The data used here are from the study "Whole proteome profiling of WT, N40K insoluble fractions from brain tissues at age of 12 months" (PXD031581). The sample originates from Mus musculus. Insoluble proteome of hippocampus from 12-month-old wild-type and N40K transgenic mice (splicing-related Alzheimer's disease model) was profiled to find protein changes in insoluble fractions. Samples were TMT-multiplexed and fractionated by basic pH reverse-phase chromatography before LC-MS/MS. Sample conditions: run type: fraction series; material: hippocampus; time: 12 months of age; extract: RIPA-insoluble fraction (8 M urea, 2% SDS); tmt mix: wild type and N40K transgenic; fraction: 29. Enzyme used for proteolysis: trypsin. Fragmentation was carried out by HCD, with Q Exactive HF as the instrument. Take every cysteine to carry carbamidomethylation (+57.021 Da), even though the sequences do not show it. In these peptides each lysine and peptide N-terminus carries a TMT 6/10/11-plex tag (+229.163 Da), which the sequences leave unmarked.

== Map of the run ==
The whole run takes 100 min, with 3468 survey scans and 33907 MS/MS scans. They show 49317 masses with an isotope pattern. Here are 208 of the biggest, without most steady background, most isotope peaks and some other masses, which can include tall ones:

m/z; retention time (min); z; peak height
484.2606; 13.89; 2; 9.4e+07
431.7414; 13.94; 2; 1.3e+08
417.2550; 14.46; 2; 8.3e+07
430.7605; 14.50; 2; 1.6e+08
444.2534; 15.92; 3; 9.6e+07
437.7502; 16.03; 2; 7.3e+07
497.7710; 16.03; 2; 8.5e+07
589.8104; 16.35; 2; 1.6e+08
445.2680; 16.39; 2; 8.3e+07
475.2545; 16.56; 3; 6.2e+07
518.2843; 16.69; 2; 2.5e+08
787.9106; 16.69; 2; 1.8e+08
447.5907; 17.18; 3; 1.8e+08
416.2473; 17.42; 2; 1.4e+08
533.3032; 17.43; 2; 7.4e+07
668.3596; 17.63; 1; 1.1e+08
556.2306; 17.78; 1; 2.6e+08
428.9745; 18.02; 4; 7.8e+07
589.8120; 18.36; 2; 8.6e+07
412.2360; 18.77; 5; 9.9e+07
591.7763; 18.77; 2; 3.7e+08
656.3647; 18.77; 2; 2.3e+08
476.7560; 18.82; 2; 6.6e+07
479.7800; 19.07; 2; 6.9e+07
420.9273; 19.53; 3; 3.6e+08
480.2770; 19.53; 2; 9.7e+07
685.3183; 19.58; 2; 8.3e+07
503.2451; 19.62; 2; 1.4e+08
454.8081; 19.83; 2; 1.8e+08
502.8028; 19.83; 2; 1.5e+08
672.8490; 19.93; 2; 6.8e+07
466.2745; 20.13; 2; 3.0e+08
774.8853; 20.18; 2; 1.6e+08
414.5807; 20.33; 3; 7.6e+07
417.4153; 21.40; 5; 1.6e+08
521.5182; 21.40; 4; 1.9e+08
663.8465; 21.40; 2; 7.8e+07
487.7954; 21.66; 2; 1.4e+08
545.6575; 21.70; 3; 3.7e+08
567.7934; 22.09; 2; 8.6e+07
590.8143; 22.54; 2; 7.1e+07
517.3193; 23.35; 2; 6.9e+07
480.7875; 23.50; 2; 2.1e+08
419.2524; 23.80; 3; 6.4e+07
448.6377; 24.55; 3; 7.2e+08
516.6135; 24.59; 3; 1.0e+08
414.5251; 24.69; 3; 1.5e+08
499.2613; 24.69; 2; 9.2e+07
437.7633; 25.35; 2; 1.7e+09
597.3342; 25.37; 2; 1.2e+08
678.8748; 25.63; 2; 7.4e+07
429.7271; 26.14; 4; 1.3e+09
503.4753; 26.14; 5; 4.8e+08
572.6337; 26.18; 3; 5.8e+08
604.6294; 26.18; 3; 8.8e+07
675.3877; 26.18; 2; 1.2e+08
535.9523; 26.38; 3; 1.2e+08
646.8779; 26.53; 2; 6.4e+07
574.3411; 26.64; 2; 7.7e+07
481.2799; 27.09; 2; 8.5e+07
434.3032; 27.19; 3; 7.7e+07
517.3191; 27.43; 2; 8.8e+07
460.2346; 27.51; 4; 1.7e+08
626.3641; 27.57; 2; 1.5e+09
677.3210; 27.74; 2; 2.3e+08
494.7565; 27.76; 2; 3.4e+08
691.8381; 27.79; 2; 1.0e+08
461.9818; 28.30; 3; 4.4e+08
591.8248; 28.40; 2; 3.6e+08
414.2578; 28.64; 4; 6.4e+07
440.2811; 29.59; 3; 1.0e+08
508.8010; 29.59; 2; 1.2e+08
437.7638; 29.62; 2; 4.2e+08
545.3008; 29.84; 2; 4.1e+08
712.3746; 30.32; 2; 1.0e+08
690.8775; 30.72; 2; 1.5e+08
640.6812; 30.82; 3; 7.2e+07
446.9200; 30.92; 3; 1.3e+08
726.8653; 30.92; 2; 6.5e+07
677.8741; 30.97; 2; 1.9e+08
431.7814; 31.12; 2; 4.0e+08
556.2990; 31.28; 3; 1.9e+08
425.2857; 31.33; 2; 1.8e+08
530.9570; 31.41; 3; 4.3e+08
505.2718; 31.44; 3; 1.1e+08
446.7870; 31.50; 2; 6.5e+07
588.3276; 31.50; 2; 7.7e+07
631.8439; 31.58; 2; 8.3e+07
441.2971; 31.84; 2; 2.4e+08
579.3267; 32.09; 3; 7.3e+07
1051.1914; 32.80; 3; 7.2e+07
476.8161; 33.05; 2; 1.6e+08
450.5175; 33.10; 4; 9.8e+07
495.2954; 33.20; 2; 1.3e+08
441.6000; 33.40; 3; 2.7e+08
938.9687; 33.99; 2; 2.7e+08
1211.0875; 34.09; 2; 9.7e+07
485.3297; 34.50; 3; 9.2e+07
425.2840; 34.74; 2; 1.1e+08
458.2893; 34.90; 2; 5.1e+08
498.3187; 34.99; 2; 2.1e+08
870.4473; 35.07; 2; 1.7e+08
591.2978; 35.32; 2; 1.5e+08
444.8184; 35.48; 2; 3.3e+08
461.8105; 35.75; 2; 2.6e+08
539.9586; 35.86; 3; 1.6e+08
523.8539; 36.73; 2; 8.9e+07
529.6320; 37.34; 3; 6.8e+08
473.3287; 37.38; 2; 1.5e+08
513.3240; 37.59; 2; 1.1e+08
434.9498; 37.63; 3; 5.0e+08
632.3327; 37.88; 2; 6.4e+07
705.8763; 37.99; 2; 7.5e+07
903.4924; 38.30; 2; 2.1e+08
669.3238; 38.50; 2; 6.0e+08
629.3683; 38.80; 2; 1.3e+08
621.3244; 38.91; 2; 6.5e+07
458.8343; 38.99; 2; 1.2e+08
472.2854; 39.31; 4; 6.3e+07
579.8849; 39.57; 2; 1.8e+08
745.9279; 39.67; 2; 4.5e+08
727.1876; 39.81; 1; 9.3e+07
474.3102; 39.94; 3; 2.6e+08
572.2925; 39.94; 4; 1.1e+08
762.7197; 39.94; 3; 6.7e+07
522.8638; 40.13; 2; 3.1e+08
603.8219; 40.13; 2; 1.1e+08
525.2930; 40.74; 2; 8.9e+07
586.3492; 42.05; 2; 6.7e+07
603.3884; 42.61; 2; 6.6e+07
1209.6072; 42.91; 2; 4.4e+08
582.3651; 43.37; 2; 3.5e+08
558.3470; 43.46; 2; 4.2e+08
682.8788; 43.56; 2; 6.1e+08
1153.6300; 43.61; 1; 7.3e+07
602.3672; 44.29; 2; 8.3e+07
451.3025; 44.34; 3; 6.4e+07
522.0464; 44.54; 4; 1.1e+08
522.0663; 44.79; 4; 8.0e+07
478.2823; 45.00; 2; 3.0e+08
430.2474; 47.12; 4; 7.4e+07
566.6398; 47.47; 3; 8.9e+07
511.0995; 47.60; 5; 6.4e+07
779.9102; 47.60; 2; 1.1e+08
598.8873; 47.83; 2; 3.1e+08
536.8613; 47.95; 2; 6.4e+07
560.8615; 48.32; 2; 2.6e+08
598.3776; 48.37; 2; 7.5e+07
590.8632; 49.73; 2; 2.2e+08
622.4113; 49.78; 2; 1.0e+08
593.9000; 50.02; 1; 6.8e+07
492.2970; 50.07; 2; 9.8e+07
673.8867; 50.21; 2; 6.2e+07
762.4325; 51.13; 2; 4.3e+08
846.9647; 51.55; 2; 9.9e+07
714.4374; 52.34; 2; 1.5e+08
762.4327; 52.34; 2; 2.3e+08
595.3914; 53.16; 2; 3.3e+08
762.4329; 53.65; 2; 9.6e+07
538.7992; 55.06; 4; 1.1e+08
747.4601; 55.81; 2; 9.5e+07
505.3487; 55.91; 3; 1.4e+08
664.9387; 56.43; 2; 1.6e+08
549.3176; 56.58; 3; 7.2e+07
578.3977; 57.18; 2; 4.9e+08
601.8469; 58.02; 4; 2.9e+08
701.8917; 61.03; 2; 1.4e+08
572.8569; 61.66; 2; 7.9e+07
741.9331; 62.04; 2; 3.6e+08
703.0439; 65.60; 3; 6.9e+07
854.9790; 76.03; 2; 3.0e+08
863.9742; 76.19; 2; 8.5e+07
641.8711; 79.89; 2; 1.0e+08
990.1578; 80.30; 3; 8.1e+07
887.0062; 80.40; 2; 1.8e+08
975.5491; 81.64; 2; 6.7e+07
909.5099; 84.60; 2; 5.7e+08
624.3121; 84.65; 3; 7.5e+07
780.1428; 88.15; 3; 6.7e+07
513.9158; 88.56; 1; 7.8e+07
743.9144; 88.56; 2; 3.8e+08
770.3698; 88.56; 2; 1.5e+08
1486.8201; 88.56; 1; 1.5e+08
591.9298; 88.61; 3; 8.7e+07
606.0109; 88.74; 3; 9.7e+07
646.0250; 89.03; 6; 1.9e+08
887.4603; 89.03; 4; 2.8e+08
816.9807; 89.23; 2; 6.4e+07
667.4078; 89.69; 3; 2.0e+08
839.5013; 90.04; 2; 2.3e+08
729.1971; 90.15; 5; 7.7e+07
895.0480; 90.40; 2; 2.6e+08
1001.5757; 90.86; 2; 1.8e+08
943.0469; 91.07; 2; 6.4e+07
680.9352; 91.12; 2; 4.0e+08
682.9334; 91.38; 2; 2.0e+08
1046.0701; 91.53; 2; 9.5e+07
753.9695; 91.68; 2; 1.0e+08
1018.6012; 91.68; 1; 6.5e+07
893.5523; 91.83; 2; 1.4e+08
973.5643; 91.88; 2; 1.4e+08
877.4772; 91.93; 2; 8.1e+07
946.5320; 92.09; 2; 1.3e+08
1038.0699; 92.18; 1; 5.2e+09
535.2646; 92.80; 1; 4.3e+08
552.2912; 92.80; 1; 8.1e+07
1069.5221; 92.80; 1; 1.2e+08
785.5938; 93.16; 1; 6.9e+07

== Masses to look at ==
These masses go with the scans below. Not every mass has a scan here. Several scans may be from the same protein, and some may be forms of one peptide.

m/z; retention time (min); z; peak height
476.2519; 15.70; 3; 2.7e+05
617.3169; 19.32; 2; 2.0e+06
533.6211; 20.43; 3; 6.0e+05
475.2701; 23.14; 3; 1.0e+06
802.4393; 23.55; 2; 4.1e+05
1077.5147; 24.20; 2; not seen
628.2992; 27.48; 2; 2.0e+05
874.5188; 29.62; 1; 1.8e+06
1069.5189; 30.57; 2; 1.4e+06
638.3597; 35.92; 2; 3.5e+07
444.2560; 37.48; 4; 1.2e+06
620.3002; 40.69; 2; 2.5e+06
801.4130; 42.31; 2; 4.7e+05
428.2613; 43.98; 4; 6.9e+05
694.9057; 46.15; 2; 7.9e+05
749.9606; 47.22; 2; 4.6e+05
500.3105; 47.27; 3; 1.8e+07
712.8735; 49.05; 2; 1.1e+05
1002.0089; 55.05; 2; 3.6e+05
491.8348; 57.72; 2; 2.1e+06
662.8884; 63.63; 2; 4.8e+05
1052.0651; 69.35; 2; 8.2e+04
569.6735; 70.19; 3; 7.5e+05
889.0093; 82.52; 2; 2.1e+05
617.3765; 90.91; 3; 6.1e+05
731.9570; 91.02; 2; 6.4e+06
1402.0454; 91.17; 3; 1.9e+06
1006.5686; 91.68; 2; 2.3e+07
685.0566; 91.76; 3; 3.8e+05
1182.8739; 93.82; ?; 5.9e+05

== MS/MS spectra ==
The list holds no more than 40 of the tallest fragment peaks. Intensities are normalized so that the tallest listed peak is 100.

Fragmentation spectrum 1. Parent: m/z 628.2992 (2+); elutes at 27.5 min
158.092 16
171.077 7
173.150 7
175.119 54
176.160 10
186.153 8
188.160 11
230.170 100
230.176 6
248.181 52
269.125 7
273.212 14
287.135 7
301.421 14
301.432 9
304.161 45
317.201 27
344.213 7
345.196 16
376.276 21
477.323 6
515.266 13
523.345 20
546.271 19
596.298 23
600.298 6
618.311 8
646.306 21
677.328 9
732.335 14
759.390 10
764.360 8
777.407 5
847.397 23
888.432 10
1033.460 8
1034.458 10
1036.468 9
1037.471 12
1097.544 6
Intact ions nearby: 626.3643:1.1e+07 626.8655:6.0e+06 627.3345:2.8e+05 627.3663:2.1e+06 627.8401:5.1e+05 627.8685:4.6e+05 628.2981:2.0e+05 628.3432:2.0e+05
Interpretation: DM[+15.9949]SMLEER
Confidence in the match: near certain, 99%
From: Cytoskeleton-associated protein 5 (Ckap5, A2AGT5)
Fragment assignments:
* 230.17 = cleaved tag
* 175.12 = y1
* 304.16 = y2
* 317.20 = a1
* 847.40 = y7-64
* 596.30 = prec-64(2+)
* 646.31 = b4-64
* 345.20 = b1
* 158.09 = y1-17
* 515.27 = b3-64
* 888.43 = b6-64
* 759.39 = b5-64
* 677.33 = y5
* 764.36 = y6
* 287.14 = y2-17

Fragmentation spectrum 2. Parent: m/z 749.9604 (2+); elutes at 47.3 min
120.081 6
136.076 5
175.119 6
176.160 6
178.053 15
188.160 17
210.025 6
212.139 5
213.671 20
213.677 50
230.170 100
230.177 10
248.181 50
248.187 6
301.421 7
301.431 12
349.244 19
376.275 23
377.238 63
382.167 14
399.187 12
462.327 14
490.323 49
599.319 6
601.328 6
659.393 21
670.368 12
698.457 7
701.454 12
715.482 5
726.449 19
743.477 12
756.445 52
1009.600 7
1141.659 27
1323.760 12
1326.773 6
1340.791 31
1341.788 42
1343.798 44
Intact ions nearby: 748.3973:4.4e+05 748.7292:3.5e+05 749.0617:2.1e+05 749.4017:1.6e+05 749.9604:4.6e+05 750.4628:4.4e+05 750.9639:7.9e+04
Interpretation: FLPRPPGEK
Confidence in the match: near certain, 99%
From: H/ACA ribonucleoprotein complex subunit 1 (Gar1, Q9CY66)
Fragment assignments:
* 230.17 = cleaved tag
* 377.24 = b1
* 756.45 = y5
* 490.32 = b2
* 376.28 = y1
* 659.39 = y4
* 726.45 = b4-17
* 349.24 = a1
* 462.33 = a2
* 743.48 = b4
* 1009.60 = y7
* 120.08 = F immonium
* 715.48 = a4

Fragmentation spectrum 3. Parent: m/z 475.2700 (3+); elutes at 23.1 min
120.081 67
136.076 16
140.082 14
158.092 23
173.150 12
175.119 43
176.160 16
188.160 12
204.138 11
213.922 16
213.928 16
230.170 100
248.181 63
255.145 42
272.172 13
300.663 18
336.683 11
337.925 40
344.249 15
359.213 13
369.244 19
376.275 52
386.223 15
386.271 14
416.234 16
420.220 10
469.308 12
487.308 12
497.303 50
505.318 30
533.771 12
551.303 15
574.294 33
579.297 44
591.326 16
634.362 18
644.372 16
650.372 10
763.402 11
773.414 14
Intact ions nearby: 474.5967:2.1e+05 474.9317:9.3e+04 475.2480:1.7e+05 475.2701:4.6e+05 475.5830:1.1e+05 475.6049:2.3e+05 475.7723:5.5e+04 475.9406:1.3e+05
Interpretation: RQFEEEK
Confidence in the match: near certain, 99%
From: Septin-7 (Septin7, O55131)
Fragment assignments:
* 230.17 = cleaved tag
* 120.08 = F immonium
* 376.28 = y1
* 497.30 = b2-17
* 505.32 = y2
* 634.36 = y3
* 644.37 = b3-17
* 773.41 = b4-17
* 386.27 = b1
* 487.31 = y2-18
* 763.40 = y4

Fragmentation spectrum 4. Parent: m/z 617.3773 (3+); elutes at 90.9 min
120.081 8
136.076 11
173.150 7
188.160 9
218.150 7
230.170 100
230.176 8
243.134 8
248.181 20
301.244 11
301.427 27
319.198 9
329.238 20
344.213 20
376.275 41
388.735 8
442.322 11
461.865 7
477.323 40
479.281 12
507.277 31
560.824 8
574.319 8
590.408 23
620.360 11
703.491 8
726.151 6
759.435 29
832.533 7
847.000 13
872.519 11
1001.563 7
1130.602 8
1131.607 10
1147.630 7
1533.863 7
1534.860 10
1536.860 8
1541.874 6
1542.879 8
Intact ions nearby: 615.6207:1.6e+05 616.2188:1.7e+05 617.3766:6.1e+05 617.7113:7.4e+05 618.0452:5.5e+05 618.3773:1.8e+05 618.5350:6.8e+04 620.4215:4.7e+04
Interpretation: NYIRLEELLTK
Confidence in the match: near certain, 99%
From: BAG family molecular chaperone regulator 5 (Bag5, Q8CI32)
Fragment assignments:
* 230.17 = cleaved tag
* 376.28 = y1
* 477.32 = y2
* 507.28 = b2
* 759.44 = b4-17
* 590.41 = y3
* 344.21 = b1
* 479.28 = a2
* 872.52 = b5-17
* 136.08 = Y immonium
* 620.36 = b3
* 1131.61 = b7-17 isotope
* 703.49 = y4
* 243.13 = int(LE)
* 1130.60 = b7-17
* 388.74 = b4(2+)
* 574.32 = b7(2+)
* 1147.63 = b7
* 1001.56 = b6-17
* 832.53 = y5

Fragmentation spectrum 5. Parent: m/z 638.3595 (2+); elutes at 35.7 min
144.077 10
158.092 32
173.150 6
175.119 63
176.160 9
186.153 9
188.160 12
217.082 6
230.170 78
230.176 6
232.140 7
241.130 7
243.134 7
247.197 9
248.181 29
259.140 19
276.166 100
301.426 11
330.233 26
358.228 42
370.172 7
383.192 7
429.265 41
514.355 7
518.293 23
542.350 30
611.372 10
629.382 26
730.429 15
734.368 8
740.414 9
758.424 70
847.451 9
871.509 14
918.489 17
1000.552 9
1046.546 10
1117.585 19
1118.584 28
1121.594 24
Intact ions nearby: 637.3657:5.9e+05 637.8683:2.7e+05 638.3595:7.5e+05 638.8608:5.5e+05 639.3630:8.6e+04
Interpretation: QALSEIETR
Confidence in the match: near certain, 99%
From: Syntaxin-1A (Stx1a, O35526)
Fragment assignments:
* 276.17 = y2
* 230.17 = cleaved tag
* 758.42 = b5
* 175.12 = y1
* 358.23 = b1
* 429.27 = b2
* 158.09 = y1-17
* 542.35 = b3
* 629.38 = b4
* 330.23 = a1
* 518.29 = y4
* 259.14 = y2-17
* 918.49 = y8
* 730.43 = a5
* 871.51 = b6
* 611.37 = b4-18
* 1000.55 = b7
* 740.41 = b5-18
* 847.45 = y7
* 734.37 = y6
* 243.13 = int(EI)
* 514.36 = a3
* 217.08 = int(SE)

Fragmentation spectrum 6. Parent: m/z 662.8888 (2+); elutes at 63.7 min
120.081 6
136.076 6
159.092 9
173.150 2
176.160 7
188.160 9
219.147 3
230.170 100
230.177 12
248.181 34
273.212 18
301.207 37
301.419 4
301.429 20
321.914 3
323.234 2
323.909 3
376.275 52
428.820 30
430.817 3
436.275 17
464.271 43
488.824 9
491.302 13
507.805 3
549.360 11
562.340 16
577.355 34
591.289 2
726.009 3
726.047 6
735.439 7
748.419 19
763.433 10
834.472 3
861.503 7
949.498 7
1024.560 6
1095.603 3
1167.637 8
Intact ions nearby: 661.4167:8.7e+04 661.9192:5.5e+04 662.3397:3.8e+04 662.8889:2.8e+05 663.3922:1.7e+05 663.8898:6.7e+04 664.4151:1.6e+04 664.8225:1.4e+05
Interpretation: AYLWADK
Confidence in the match: near certain, 99%
From: Splicing factor Cactin (Cactin, Q9CS00)
Fragment assignments:
* 230.17 = cleaved tag
* 376.28 = y1
* 464.27 = b2
* 301.21 = b1
* 577.36 = b3
* 748.42 = y4
* 273.21 = a1
* 436.28 = a2
* 562.34 = y3
* 491.30 = y2
* 549.36 = a3
* 763.43 = b4
* 159.09 = W immonium
* 861.50 = y5
* 735.44 = a4
* 949.50 = b6
* 136.08 = Y immonium
* 1024.56 = y6
* 834.47 = b5

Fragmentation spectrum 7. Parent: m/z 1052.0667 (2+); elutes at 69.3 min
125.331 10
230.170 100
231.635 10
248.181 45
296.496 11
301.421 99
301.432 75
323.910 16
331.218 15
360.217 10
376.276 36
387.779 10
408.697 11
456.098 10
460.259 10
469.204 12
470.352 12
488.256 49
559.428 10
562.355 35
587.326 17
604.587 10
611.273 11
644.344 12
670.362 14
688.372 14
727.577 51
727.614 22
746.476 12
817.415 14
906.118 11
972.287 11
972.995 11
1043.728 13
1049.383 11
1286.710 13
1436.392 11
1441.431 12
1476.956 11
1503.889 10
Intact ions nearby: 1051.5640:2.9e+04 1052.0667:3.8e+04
Interpretation: EEVTEPGGAGEAALWK picked at isotope +1
Confidence in the match: very likely, 90%
From: Tudor and KH domain-containing protein (Tdrkh, Q80VL1)
Fragment assignments:
* 230.17 = cleaved tag
* 488.26 = b2
* 376.28 = y1
* 562.36 = y2
* 587.33 = b3
* 331.22 = a1
* 817.42 = b5
* 688.37 = b4
* 670.36 = b4-18
* 469.20 = int(PGGAGE)
* 746.48 = y4
* 460.26 = a2

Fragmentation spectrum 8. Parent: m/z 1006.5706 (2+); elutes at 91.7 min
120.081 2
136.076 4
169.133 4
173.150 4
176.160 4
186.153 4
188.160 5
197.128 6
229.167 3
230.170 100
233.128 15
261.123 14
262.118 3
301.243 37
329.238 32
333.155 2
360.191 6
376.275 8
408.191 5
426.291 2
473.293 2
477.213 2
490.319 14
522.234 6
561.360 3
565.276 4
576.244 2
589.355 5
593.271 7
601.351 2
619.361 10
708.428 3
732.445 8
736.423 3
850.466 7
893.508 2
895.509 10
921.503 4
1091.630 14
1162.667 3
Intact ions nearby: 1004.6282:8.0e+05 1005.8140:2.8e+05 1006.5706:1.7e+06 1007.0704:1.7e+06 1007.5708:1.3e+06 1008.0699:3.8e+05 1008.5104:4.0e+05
Interpretation: VPYFNAPVYLENK
Confidence in the match: near certain, 99%
From: H/ACA ribonucleoprotein complex subunit 1 (Gar1, Q9CY66)
Fragment assignments:
* 230.17 = cleaved tag
* 301.24 = a1
* 329.24 = b1
* 233.13 = int(PY-28)
* 1091.63 = y7
* 490.32 = y2
* 261.12 = int(PY)
* 619.36 = y3
* 895.51 = y5
* 732.45 = y4
* 376.28 = y1
* 850.47 = b5
* 593.27 = int(PYFNA)
* 522.23 = int(PYFN)
* 360.19 = int(PVY)
* 197.13 = int(PV)
* 408.19 = int(PYF)
* 589.36 = b3
* 136.08 = Y immonium
* 169.13 = int(PV-28)
* 921.50 = b6
* 736.42 = b4
* 1162.67 = y8
* 561.36 = a3
* 262.12 = int(FN)
* 708.43 = a4
* 426.29 = b2
* 333.16 = int(FNA)
* 120.08 = F immonium
* 893.51 = a6
* 473.29 = y2-17
* 601.35 = y3-18

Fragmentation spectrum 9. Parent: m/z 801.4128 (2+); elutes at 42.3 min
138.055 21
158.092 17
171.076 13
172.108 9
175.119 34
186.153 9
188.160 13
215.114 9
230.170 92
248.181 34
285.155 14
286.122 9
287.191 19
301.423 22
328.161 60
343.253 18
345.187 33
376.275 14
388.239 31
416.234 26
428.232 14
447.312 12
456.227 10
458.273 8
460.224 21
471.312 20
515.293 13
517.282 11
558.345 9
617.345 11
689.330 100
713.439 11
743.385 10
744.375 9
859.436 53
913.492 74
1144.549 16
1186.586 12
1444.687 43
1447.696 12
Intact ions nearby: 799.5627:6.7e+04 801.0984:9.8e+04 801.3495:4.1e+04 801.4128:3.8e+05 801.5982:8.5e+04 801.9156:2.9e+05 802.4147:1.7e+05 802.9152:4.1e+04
Interpretation: GETGDIGPMGLP[+15.9949]GR
Confidence in the match: near certain, 99%
From: Collagen alpha-3(VI) chain (Col6a3, E9PWQ3)
Fragment assignments:
* 689.33 = b5
* 230.17 = cleaved tag
* 913.49 = y9
* 328.16 = y3-17
* 859.44 = b7
* 175.12 = y1
* 345.19 = y3
* 388.24 = a2
* 416.23 = b2
* 287.19 = b1
* 158.09 = y1-17
* 1144.55 = b10
* 515.29 = y5
* 171.08 = int(P[+15.9949]G)
* 1186.59 = y12
* 517.28 = b3
* 743.39 = y7
* 286.12 = int(GPM)
* 215.11 = y2-17
* 458.27 = y4

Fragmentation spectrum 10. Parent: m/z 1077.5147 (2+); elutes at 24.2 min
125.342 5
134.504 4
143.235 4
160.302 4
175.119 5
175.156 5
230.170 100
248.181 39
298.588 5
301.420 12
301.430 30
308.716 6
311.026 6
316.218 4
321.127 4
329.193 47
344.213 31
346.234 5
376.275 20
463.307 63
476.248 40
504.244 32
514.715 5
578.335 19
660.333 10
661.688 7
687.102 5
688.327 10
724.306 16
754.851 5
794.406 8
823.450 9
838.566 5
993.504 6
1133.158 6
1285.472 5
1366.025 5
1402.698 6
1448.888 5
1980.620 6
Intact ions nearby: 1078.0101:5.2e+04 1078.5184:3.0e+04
Interpretation: NCPSPM[+15.9949]QTGAATDDSK
Confidence in the match: near certain, 99%
From: ELAV-like protein 4 (Elavl4, Q61701)
Fragment assignments:
* 230.17 = cleaved tag
* 463.31 = y2
* 476.25 = a2
* 504.24 = b2
* 344.21 = b1
* 376.28 = y1
* 578.34 = y3
* 660.33 = a4
* 688.33 = b4
* 794.41 = y5
* 993.50 = y8
* 1402.70 = y12-64
* 316.22 = a1

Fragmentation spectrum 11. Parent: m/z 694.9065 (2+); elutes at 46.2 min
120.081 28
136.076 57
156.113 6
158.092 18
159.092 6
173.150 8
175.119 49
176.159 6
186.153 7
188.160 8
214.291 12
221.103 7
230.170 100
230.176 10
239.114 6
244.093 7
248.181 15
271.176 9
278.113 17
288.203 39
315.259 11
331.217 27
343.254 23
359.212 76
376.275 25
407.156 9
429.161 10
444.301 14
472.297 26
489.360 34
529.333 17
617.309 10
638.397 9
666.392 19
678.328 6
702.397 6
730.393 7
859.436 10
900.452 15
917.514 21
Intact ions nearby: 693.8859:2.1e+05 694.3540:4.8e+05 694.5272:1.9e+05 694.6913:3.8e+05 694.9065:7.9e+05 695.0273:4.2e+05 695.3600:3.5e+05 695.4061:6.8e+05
Interpretation: ELPSEDLK
Confidence in the match: near certain, 98%
From: Testis-expressed protein 2 (Tex2, Q6ZPJ0)
Fragment assignments:
* 230.17 = cleaved tag
* 359.21 = b1
* 489.36 = y2
* 331.22 = a1
* 472.30 = b2
* 376.28 = y1
* 917.51 = y6
* 900.45 = b6
* 444.30 = a2
* 429.16 = int(PSED)

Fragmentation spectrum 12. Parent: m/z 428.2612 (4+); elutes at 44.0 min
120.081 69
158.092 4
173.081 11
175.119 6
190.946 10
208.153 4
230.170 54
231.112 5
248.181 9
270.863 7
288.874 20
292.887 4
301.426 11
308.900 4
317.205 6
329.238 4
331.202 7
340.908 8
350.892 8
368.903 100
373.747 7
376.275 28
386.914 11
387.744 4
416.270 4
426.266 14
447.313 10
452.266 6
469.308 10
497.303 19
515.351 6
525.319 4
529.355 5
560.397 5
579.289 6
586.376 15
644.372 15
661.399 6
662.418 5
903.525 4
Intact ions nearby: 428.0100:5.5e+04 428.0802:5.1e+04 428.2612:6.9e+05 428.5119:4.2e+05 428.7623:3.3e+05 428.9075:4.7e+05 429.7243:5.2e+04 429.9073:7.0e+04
Interpretation: RGAFLEQFRK
Confidence in the match: very likely, 90%
From: Tubulin gamma-2 chain (Tubg2, Q8VCK3)
Fragment assignments:
* 120.08 = F immonium
* 230.17 = cleaved tag
* 376.28 = y1
* 497.30 = b3-17
* 644.37 = b4-17
* 426.27 = b2-17
* 331.20 = b4(2+)
* 661.40 = b4
* 452.27 = b6(2+)
* 515.35 = y2-17
* 662.42 = y3-17
* 387.74 = b5(2+)
* 525.32 = y6(2+)
* 903.53 = b6

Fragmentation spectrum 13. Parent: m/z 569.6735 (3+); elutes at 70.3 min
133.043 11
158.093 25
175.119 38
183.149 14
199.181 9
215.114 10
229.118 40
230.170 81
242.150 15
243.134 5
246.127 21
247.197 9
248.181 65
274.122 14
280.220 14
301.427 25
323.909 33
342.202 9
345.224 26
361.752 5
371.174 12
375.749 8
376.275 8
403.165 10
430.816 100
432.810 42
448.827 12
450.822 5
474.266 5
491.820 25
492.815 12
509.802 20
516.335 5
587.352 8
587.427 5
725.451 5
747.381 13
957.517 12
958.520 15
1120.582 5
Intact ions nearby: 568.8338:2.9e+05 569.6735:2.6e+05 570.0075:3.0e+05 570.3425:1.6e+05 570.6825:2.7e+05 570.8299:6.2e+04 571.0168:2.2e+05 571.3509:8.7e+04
Interpretation: KYPICIELGR
Confidence in the match: near certain, 99%
From: Testis-expressed protein 2 (Tex2, Q6ZPJ0)
Fragment assignments:
* 230.17 = cleaved tag
* 175.12 = y1
* 345.22 = y3
* 158.09 = y1-17
* 747.38 = y6
* 957.52 = y8
* 133.04 = C(cam) immonium
* 215.11 = y2-17
* 375.75 = b2(2+)
* 587.35 = y5
* 587.43 = b1
* 1120.58 = y9
* 474.27 = y4

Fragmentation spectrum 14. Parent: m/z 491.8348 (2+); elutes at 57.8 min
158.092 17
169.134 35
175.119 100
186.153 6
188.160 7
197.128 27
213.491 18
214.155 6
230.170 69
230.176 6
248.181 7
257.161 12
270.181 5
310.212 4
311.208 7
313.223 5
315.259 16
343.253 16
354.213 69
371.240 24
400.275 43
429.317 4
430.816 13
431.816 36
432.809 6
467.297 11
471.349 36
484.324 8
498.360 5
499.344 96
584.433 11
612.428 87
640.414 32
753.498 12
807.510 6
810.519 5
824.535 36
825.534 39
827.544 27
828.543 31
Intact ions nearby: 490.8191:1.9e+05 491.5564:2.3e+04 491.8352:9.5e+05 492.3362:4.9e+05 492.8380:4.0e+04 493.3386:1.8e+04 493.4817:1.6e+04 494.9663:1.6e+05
Interpretation: LGVLPVR
Confidence in the match: near certain, 99%
From: Rho guanine nucleotide exchange factor 10 (Arhgef10, Q8C033)
Fragment assignments:
* 175.12 = y1
* 499.34 = b3
* 612.43 = b4
* 230.17 = cleaved tag
* 354.21 = y3-17
* 400.28 = b2
* 471.35 = a3
* 169.13 = int(PV-28)
* 640.41 = y6
* 197.13 = int(PV)
* 371.24 = y3
* 158.09 = y1-17
* 315.26 = a1
* 343.25 = b1
* 257.16 = y2-17
* 467.30 = y4-17
* 584.43 = a4
* 484.32 = y4
* 270.18 = int(GVL)
* 310.21 = int(VLP)

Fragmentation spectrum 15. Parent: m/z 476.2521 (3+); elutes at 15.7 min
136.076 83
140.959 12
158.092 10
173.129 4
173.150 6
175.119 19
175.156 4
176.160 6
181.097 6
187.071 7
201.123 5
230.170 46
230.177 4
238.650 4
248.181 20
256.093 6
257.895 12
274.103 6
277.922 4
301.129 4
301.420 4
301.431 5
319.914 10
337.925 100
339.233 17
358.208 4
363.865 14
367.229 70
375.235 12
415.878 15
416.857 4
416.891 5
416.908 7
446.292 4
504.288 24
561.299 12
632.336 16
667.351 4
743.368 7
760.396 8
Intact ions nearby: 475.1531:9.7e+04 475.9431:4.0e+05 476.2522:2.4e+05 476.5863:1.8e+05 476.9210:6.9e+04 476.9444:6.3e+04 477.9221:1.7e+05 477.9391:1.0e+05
Interpretation: HHYQAGESLR
Confidence in the match: near certain, 99%
From: Seizure 6-like protein 2 (Sez6l2, Q4V9Z5)
Fragment assignments:
* 136.08 = Y immonium
* 367.23 = b1
* 230.17 = cleaved tag
* 504.29 = b2
* 175.12 = y1
* 339.23 = a1
* 632.34 = y6
* 561.30 = y5
* 375.24 = y3
* 158.09 = y1-17
* 760.40 = y7
* 743.37 = y7-17
* 187.07 = int(GE)
* 274.10 = int(GES)
* 256.09 = int(GES-18)
* 201.12 = int(SL)
* 173.13 = int(SL-28)
* 358.21 = y3-17
* 301.13 = int(HY)
* 667.35 = b3

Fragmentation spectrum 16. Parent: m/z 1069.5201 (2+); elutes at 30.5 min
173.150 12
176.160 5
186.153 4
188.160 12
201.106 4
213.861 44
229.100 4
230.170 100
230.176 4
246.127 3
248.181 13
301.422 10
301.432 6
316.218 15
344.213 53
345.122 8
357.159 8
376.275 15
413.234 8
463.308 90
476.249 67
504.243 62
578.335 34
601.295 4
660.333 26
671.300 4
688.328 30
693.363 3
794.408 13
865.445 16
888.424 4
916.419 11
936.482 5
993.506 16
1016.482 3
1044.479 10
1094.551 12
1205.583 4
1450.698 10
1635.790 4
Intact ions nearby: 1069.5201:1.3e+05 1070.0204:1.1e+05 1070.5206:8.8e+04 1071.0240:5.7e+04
Against scan 10, the neutral mass is about 15.99 Da lighter. Recurring here: scan 10's b1, b2, b4, y1, y2, y3, y5 and y8.
Interpretation: NCPSPMQTGAATDDSK
Confidence in the match: near certain, 99%
From: ELAV-like protein 4 (Elavl4, Q61701)
Fragment assignments:
* 230.17 = cleaved tag
* 463.31 = y2
* 476.25 = a2
* 504.24 = b2
* 344.21 = b1
* 578.34 = y3
* 688.33 = b4
* 660.33 = a4
* 993.51 = y8
* 865.45 = y6
* 316.22 = a1
* 376.28 = y1
* 794.41 = y5
* 1094.55 = y9
* 916.42 = b6
* 1450.70 = y12
* 1044.48 = b7
* 345.12 = int(CPS)
* 357.16 = int(PMQ)
* 936.48 = y7
* 1205.58 = y10-17
* 888.42 = a6
* 229.10 = int(PM)
* 601.30 = b3
* 201.11 = int(PM-28)
* 671.30 = b4-17
* 693.36 = y4
* 1016.48 = a7

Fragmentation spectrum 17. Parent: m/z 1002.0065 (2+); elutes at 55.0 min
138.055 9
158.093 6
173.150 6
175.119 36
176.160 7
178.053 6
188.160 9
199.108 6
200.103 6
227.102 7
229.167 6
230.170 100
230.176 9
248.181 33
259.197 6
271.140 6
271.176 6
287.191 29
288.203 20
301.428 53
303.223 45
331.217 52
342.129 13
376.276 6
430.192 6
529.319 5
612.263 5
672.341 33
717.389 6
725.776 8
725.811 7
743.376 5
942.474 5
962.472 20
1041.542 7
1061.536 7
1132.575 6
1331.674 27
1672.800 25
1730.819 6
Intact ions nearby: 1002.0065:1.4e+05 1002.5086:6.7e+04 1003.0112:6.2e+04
Interpretation: TPEDAQAVMNAQTEIR
Confidence in the match: near certain, 99%
From: La-related protein 7 (Larp7, Q05CL8)
Fragment assignments:
* 230.17 = cleaved tag
* 331.22 = b1
* 303.22 = a1
* 175.12 = y1
* 672.34 = b4
* 1331.67 = y12
* 1672.80 = y15
* 288.20 = y2
* 962.47 = y8
* 342.13 = int(PED)
* 227.10 = int(PE)
* 1041.54 = b8
* 1061.54 = y9
* 430.19 = int(AQTE)
* 200.10 = int(AQ)
* 199.11 = int(PE-28)
* 271.18 = y2-17
* 158.09 = y1-17
* 271.14 = int(AQA)
* 1132.58 = y10
* 717.39 = y6
* 942.47 = b7
* 743.38 = b5
* 612.26 = int(PEDAQA)
* 529.32 = a3

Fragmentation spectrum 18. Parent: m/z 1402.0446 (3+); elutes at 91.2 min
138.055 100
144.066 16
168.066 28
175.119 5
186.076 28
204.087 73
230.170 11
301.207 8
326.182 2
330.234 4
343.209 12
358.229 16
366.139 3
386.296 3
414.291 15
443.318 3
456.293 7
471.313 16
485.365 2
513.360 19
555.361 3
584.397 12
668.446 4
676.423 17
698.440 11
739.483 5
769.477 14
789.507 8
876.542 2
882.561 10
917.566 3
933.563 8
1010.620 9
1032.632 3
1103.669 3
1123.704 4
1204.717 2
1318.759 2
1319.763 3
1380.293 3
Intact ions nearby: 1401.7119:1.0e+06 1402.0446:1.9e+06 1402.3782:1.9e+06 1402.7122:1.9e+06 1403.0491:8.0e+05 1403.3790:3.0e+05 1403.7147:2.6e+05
Interpretation: no confident match

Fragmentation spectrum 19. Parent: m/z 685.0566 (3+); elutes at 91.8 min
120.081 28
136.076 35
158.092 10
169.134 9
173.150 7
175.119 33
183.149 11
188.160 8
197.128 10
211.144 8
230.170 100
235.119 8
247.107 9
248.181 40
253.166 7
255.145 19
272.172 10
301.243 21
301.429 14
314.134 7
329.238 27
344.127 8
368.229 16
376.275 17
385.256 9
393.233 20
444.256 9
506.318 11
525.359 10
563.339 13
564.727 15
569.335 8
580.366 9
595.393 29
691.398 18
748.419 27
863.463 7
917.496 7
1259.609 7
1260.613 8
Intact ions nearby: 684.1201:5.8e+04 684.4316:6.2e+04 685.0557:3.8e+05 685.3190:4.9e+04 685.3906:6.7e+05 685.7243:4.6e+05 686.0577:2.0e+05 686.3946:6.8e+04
Interpretation: VPVLRPMDLMVEATPR
Confidence in the match: near certain, 99%
From: Serine/threonine-protein phosphatase 2A 55 kDa regulatory subunit B beta isoform (Ppp2r2b, Q6ZWR4)
Fragment assignments:
* 230.17 = cleaved tag
* 175.12 = y1
* 329.24 = b1
* 301.24 = a1
* 255.15 = y2-17
* 691.40 = b10(2+)
* 272.17 = y2
* 525.36 = b3
* 158.09 = y1-17
* 444.26 = y4
* 344.13 = int(PMD)
* 1260.61 = y11 isotope
* 569.34 = b8(2+)
* 1259.61 = y11

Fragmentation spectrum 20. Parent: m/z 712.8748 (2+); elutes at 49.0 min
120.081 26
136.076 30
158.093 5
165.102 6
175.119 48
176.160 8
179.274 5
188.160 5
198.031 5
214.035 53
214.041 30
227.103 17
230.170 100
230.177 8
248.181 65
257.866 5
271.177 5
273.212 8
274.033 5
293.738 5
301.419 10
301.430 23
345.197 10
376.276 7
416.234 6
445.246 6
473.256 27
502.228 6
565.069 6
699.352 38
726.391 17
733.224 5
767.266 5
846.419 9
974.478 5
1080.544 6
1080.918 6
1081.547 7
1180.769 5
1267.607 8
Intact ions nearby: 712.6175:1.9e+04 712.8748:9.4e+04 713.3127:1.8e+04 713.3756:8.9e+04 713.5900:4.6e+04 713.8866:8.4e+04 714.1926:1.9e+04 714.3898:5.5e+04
Interpretation: N[+0.9840]AGPEFQYIR
Confidence in the match: near certain, 99%
From: Collagen alpha-3(VI) chain (Col6a3, E9PWQ3)
Fragment assignments:
* 230.17 = cleaved tag
* 175.12 = y1
* 699.35 = b5
* 136.08 = Y immonium
* 473.26 = b3
* 120.08 = F immonium
* 726.39 = y5
* 345.20 = b1
* 846.42 = b6
* 1081.55 = y9 isotope
* 1080.54 = y9
* 502.23 = int(PEFQ)
* 416.23 = b2
* 158.09 = y1-17
* 271.18 = y2-17
* 974.48 = b7

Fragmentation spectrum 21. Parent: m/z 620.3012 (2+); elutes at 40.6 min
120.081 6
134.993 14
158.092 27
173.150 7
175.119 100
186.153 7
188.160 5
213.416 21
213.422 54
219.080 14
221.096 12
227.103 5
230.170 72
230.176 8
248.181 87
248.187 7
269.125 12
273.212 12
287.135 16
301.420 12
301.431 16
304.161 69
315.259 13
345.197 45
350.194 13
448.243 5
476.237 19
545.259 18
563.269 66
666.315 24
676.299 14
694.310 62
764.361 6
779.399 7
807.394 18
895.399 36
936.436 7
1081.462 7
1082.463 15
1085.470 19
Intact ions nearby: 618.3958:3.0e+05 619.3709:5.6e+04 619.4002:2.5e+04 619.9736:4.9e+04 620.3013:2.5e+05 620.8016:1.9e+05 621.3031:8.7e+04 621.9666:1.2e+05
Compared with scan 1, this peptide measures about 16.00 Da lighter. Recurring here: that scan's b1, y1, y2 and y6.
Interpretation: DMSMLEER
Confidence in the match: near certain, 99%
From: Cytoskeleton-associated protein 5 (Ckap5, A2AGT5)
Fragment assignments:
* 175.12 = y1
* 230.17 = cleaved tag
* 304.16 = y2
* 563.27 = b3
* 694.31 = b4
* 345.20 = b1
* 895.40 = y7
* 158.09 = y1-17
* 666.32 = a4
* 476.24 = b2
* 807.39 = b5
* 545.26 = b3-18
* 287.14 = y2-17
* 219.08 = int(MS)
* 676.30 = b4-18
* 936.44 = b6
* 779.40 = a5
* 764.36 = y6
* 448.24 = a2

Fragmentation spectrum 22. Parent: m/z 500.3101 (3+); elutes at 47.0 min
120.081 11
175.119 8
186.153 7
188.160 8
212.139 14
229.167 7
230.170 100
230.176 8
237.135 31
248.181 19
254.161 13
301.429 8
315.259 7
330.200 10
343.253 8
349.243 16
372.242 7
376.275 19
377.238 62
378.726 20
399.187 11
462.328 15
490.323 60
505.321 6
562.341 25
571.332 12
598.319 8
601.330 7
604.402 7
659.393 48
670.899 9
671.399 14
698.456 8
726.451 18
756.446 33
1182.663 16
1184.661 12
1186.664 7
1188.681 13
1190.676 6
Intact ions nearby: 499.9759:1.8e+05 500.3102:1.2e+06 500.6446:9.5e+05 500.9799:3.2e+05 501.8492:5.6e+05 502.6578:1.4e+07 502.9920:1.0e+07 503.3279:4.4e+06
Same neutral mass as scan 2, at another charge and at about the same time. Recurring here: that scan's b1, b2, y1, y4 and y5.
Interpretation: FLPRPPGEK
Confidence in the match: near certain, 99%
From: H/ACA ribonucleoprotein complex subunit 1 (Gar1, Q9CY66)
Fragment assignments:
* 230.17 = cleaved tag
* 377.24 = b1
* 490.32 = b2
* 659.39 = y4
* 756.45 = y5
* 562.34 = y3
* 378.73 = y5(2+)
* 376.28 = y1
* 726.45 = b4-17
* 349.24 = a1
* 462.33 = a2
* 254.16 = int(PR)
* 120.08 = F immonium
* 330.20 = y4(2+)
* 372.24 = b4(2+)
* 505.32 = y2

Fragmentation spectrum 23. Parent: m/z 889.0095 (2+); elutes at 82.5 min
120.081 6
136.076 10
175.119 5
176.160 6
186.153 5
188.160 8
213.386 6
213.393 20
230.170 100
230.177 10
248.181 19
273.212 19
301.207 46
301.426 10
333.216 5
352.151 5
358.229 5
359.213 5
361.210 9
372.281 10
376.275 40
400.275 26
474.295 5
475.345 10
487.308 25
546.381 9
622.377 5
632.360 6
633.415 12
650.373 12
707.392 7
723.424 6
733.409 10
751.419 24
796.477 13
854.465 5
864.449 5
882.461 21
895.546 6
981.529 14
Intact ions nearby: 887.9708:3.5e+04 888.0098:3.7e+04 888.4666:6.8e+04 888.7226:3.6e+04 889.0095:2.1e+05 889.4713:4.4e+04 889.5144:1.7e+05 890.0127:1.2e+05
Interpretation: AVSYTMVYSAVK
Confidence in the match: very likely, 90%
From: Neuronal tyrosine-phosphorylated phosphoinositide-3-kinase adapter 1 (Nyap1, Q6PFX7)
Fragment assignments:
* 230.17 = cleaved tag
* 301.21 = b1
* 376.28 = y1
* 400.28 = b2
* 487.31 = b3
* 751.42 = b5
* 882.46 = b6
* 273.21 = a1
* 981.53 = b7
* 796.48 = y5
* 633.42 = y4
* 650.37 = b4
* 372.28 = a2
* 475.35 = y2
* 733.41 = b5-18
* 136.08 = Y immonium
* 546.38 = y3
* 895.55 = y6
* 723.42 = a5
* 632.36 = b4-18
* 864.45 = b6-18
* 854.47 = a6
* 622.38 = a4
* 352.15 = int(SYT)

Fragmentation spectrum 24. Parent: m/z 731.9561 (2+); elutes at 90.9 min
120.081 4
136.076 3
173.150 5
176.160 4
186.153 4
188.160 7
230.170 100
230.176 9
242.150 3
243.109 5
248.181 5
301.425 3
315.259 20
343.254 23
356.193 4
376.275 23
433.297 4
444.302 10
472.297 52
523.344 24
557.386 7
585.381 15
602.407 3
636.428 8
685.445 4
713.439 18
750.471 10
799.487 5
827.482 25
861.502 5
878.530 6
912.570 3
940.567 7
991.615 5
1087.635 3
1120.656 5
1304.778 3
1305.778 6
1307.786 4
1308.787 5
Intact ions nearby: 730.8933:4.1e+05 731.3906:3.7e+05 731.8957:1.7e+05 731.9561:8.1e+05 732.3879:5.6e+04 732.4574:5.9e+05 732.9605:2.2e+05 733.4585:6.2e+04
Interpretation: IEIQNIFK
Confidence in the match: near certain, 99%
From: BAG family molecular chaperone regulator 5 (Bag5, Q8CI32)
Fragment assignments:
* 230.17 = cleaved tag
* 472.30 = b2
* 827.48 = b5
* 523.34 = y2
* 376.28 = y1
* 343.25 = b1
* 315.26 = a1
* 713.44 = b4
* 585.38 = b3
* 444.30 = a2
* 750.47 = y4
* 636.43 = y3
* 940.57 = b6
* 557.39 = a3
* 878.53 = y5
* 1120.66 = y7
* 991.62 = y6
* 799.49 = a5
* 861.50 = y5-17
* 243.11 = int(QN)
* 685.45 = a4
* 356.19 = int(IQN)
* 120.08 = F immonium
* 912.57 = a6
* 1087.64 = b7
* 242.15 = int(IQ)

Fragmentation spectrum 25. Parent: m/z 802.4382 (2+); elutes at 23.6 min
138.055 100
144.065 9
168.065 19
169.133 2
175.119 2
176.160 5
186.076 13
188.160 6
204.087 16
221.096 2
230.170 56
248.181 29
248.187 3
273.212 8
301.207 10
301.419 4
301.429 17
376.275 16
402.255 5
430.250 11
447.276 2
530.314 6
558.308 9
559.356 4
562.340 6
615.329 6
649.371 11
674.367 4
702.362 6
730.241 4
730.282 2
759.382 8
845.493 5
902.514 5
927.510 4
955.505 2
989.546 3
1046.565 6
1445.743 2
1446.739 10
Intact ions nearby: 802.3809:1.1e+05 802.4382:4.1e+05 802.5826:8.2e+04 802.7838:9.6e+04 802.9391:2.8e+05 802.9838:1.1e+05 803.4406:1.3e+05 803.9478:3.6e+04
Interpretation: AEQGSGPVSGEK
Confidence in the match: near certain, 99%
From: Collagen alpha-3(VI) chain (Col6a3, E9PWQ3)
Fragment assignments:
* 230.17 = cleaved tag
* 376.28 = y1
* 649.37 = y4
* 430.25 = b2
* 301.21 = b1
* 558.31 = b3
* 759.38 = b6
* 273.21 = a1
* 615.33 = b4
* 562.34 = y3
* 1046.57 = y9
* 702.36 = b5
* 530.31 = a3
* 902.51 = y7
* 402.26 = a2
* 845.49 = y6
* 927.51 = a8
* 674.37 = a5
* 989.55 = y8
* 955.51 = b8

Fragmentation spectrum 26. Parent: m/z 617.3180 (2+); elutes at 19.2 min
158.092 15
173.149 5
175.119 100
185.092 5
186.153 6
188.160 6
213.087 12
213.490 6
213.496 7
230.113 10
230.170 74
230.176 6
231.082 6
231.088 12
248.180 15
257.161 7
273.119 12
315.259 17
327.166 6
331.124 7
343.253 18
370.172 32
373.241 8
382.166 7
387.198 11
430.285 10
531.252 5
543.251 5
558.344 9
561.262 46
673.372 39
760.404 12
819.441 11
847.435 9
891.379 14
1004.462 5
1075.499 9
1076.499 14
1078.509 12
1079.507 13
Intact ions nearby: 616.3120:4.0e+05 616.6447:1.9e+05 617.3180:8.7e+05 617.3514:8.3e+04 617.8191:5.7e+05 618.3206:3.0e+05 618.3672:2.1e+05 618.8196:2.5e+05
Interpretation: LSQDSSPDR
Confidence in the match: near certain, 99%
From: Rho guanine nucleotide exchange factor 10 (Arhgef10, Q8C033)
Fragment assignments:
* 175.12 = y1
* 230.17 = cleaved tag
* 561.26 = y5
* 673.37 = b4
* 370.17 = y3-17
* 343.25 = b1
* 315.26 = a1
* 158.09 = y1-17
* 891.38 = y8
* 213.09 = int(PD)
* 273.12 = y2-17
* 760.40 = b5
* 387.20 = y3
* 819.44 = a6
* 430.29 = b2
* 558.34 = b3
* 847.44 = b6
* 331.12 = int(SQD)
* 543.25 = y5-18
* 185.09 = int(SP)

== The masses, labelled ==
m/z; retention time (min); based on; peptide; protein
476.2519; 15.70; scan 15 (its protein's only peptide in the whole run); HHYQAGESLR; Sez6l2 (rests on one peptide)
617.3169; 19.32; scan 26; LSQDSSPDR; Arhgef10
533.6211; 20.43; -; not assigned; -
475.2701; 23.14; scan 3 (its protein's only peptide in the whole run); RQFEEEK; Septin7 (rests on one peptide)
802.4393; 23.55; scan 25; AEQGSGPVSGEK; Col6a3
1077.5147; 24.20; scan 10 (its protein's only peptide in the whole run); NCPSPM[+15.9949]QTGAATDDSK; Elavl4 (rests on one peptide)
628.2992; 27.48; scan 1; DM[+15.9949]SMLEER; Ckap5
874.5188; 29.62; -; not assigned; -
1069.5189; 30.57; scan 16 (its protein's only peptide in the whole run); NCPSPMQTGAATDDSK; Elavl4 (rests on one peptide)
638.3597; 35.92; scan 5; QALSEIETR; Stx1a
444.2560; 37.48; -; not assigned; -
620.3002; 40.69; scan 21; DMSMLEER; Ckap5
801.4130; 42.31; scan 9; GETGDIGPMGLP[+15.9949]GR; Col6a3
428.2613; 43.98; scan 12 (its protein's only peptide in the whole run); RGAFLEQFRK; Tubg2 (rests on one peptide)
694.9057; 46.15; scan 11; ELPSEDLK; Tex2
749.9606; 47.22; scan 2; FLPRPPGEK; Gar1
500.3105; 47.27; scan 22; FLPRPPGEK; Gar1
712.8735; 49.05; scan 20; N[+0.9840]AGPEFQYIR; Col6a3
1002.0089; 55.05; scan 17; TPEDAQAVMNAQTEIR; Larp7
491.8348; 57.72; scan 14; LGVLPVR; Arhgef10
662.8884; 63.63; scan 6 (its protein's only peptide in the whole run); AYLWADK; Cactin (rests on one peptide)
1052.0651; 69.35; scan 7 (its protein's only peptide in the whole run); EEVTEPGGAGEAALWK picked at isotope +1; Tdrkh (rests on one peptide)
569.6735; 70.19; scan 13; KYPICIELGR; Tex2
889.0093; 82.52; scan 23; AVSYTMVYSAVK; Nyap1
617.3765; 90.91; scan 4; NYIRLEELLTK; Bag5
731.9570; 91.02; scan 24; IEIQNIFK; Bag5
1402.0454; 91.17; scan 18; not assigned; -
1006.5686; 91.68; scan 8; VPYFNAPVYLENK; Gar1
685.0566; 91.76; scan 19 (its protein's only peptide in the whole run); VPVLRPMDLMVEATPR; Ppp2r2b (rests on one peptide)
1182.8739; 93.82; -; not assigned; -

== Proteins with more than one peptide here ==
- Scans 2, 8 and 22: 2 peptides of H/ACA ribonucleoprotein complex subunit 1 (Gar1, Q9CY66). These scans cover residues 106-118 and 168-176 of its 231 residues.
- Scans 4 and 24: 2 peptides of BAG family molecular chaperone regulator 5 (Bag5, Q8CI32). These scans cover residues 92-99 and 394-404 of its 447 residues.
- Scans 9, 20 and 25: 3 peptides of Collagen alpha-3(VI) chain (Col6a3, E9PWQ3). These scans cover residues 1014-1025, 1240-1249 and 2168-2181 of its 3284 residues.
- Scans 11 and 13: 2 peptides of Testis-expressed protein 2 (Tex2, Q6ZPJ0). These scans cover residues 630-639 and 663-670 of its 1128 residues.
- Scans 14 and 26: 2 peptides of Rho guanine nucleotide exchange factor 10 (Arhgef10, Q8C033). These scans cover residues 521-529 and 1042-1048 of its 1345 residues.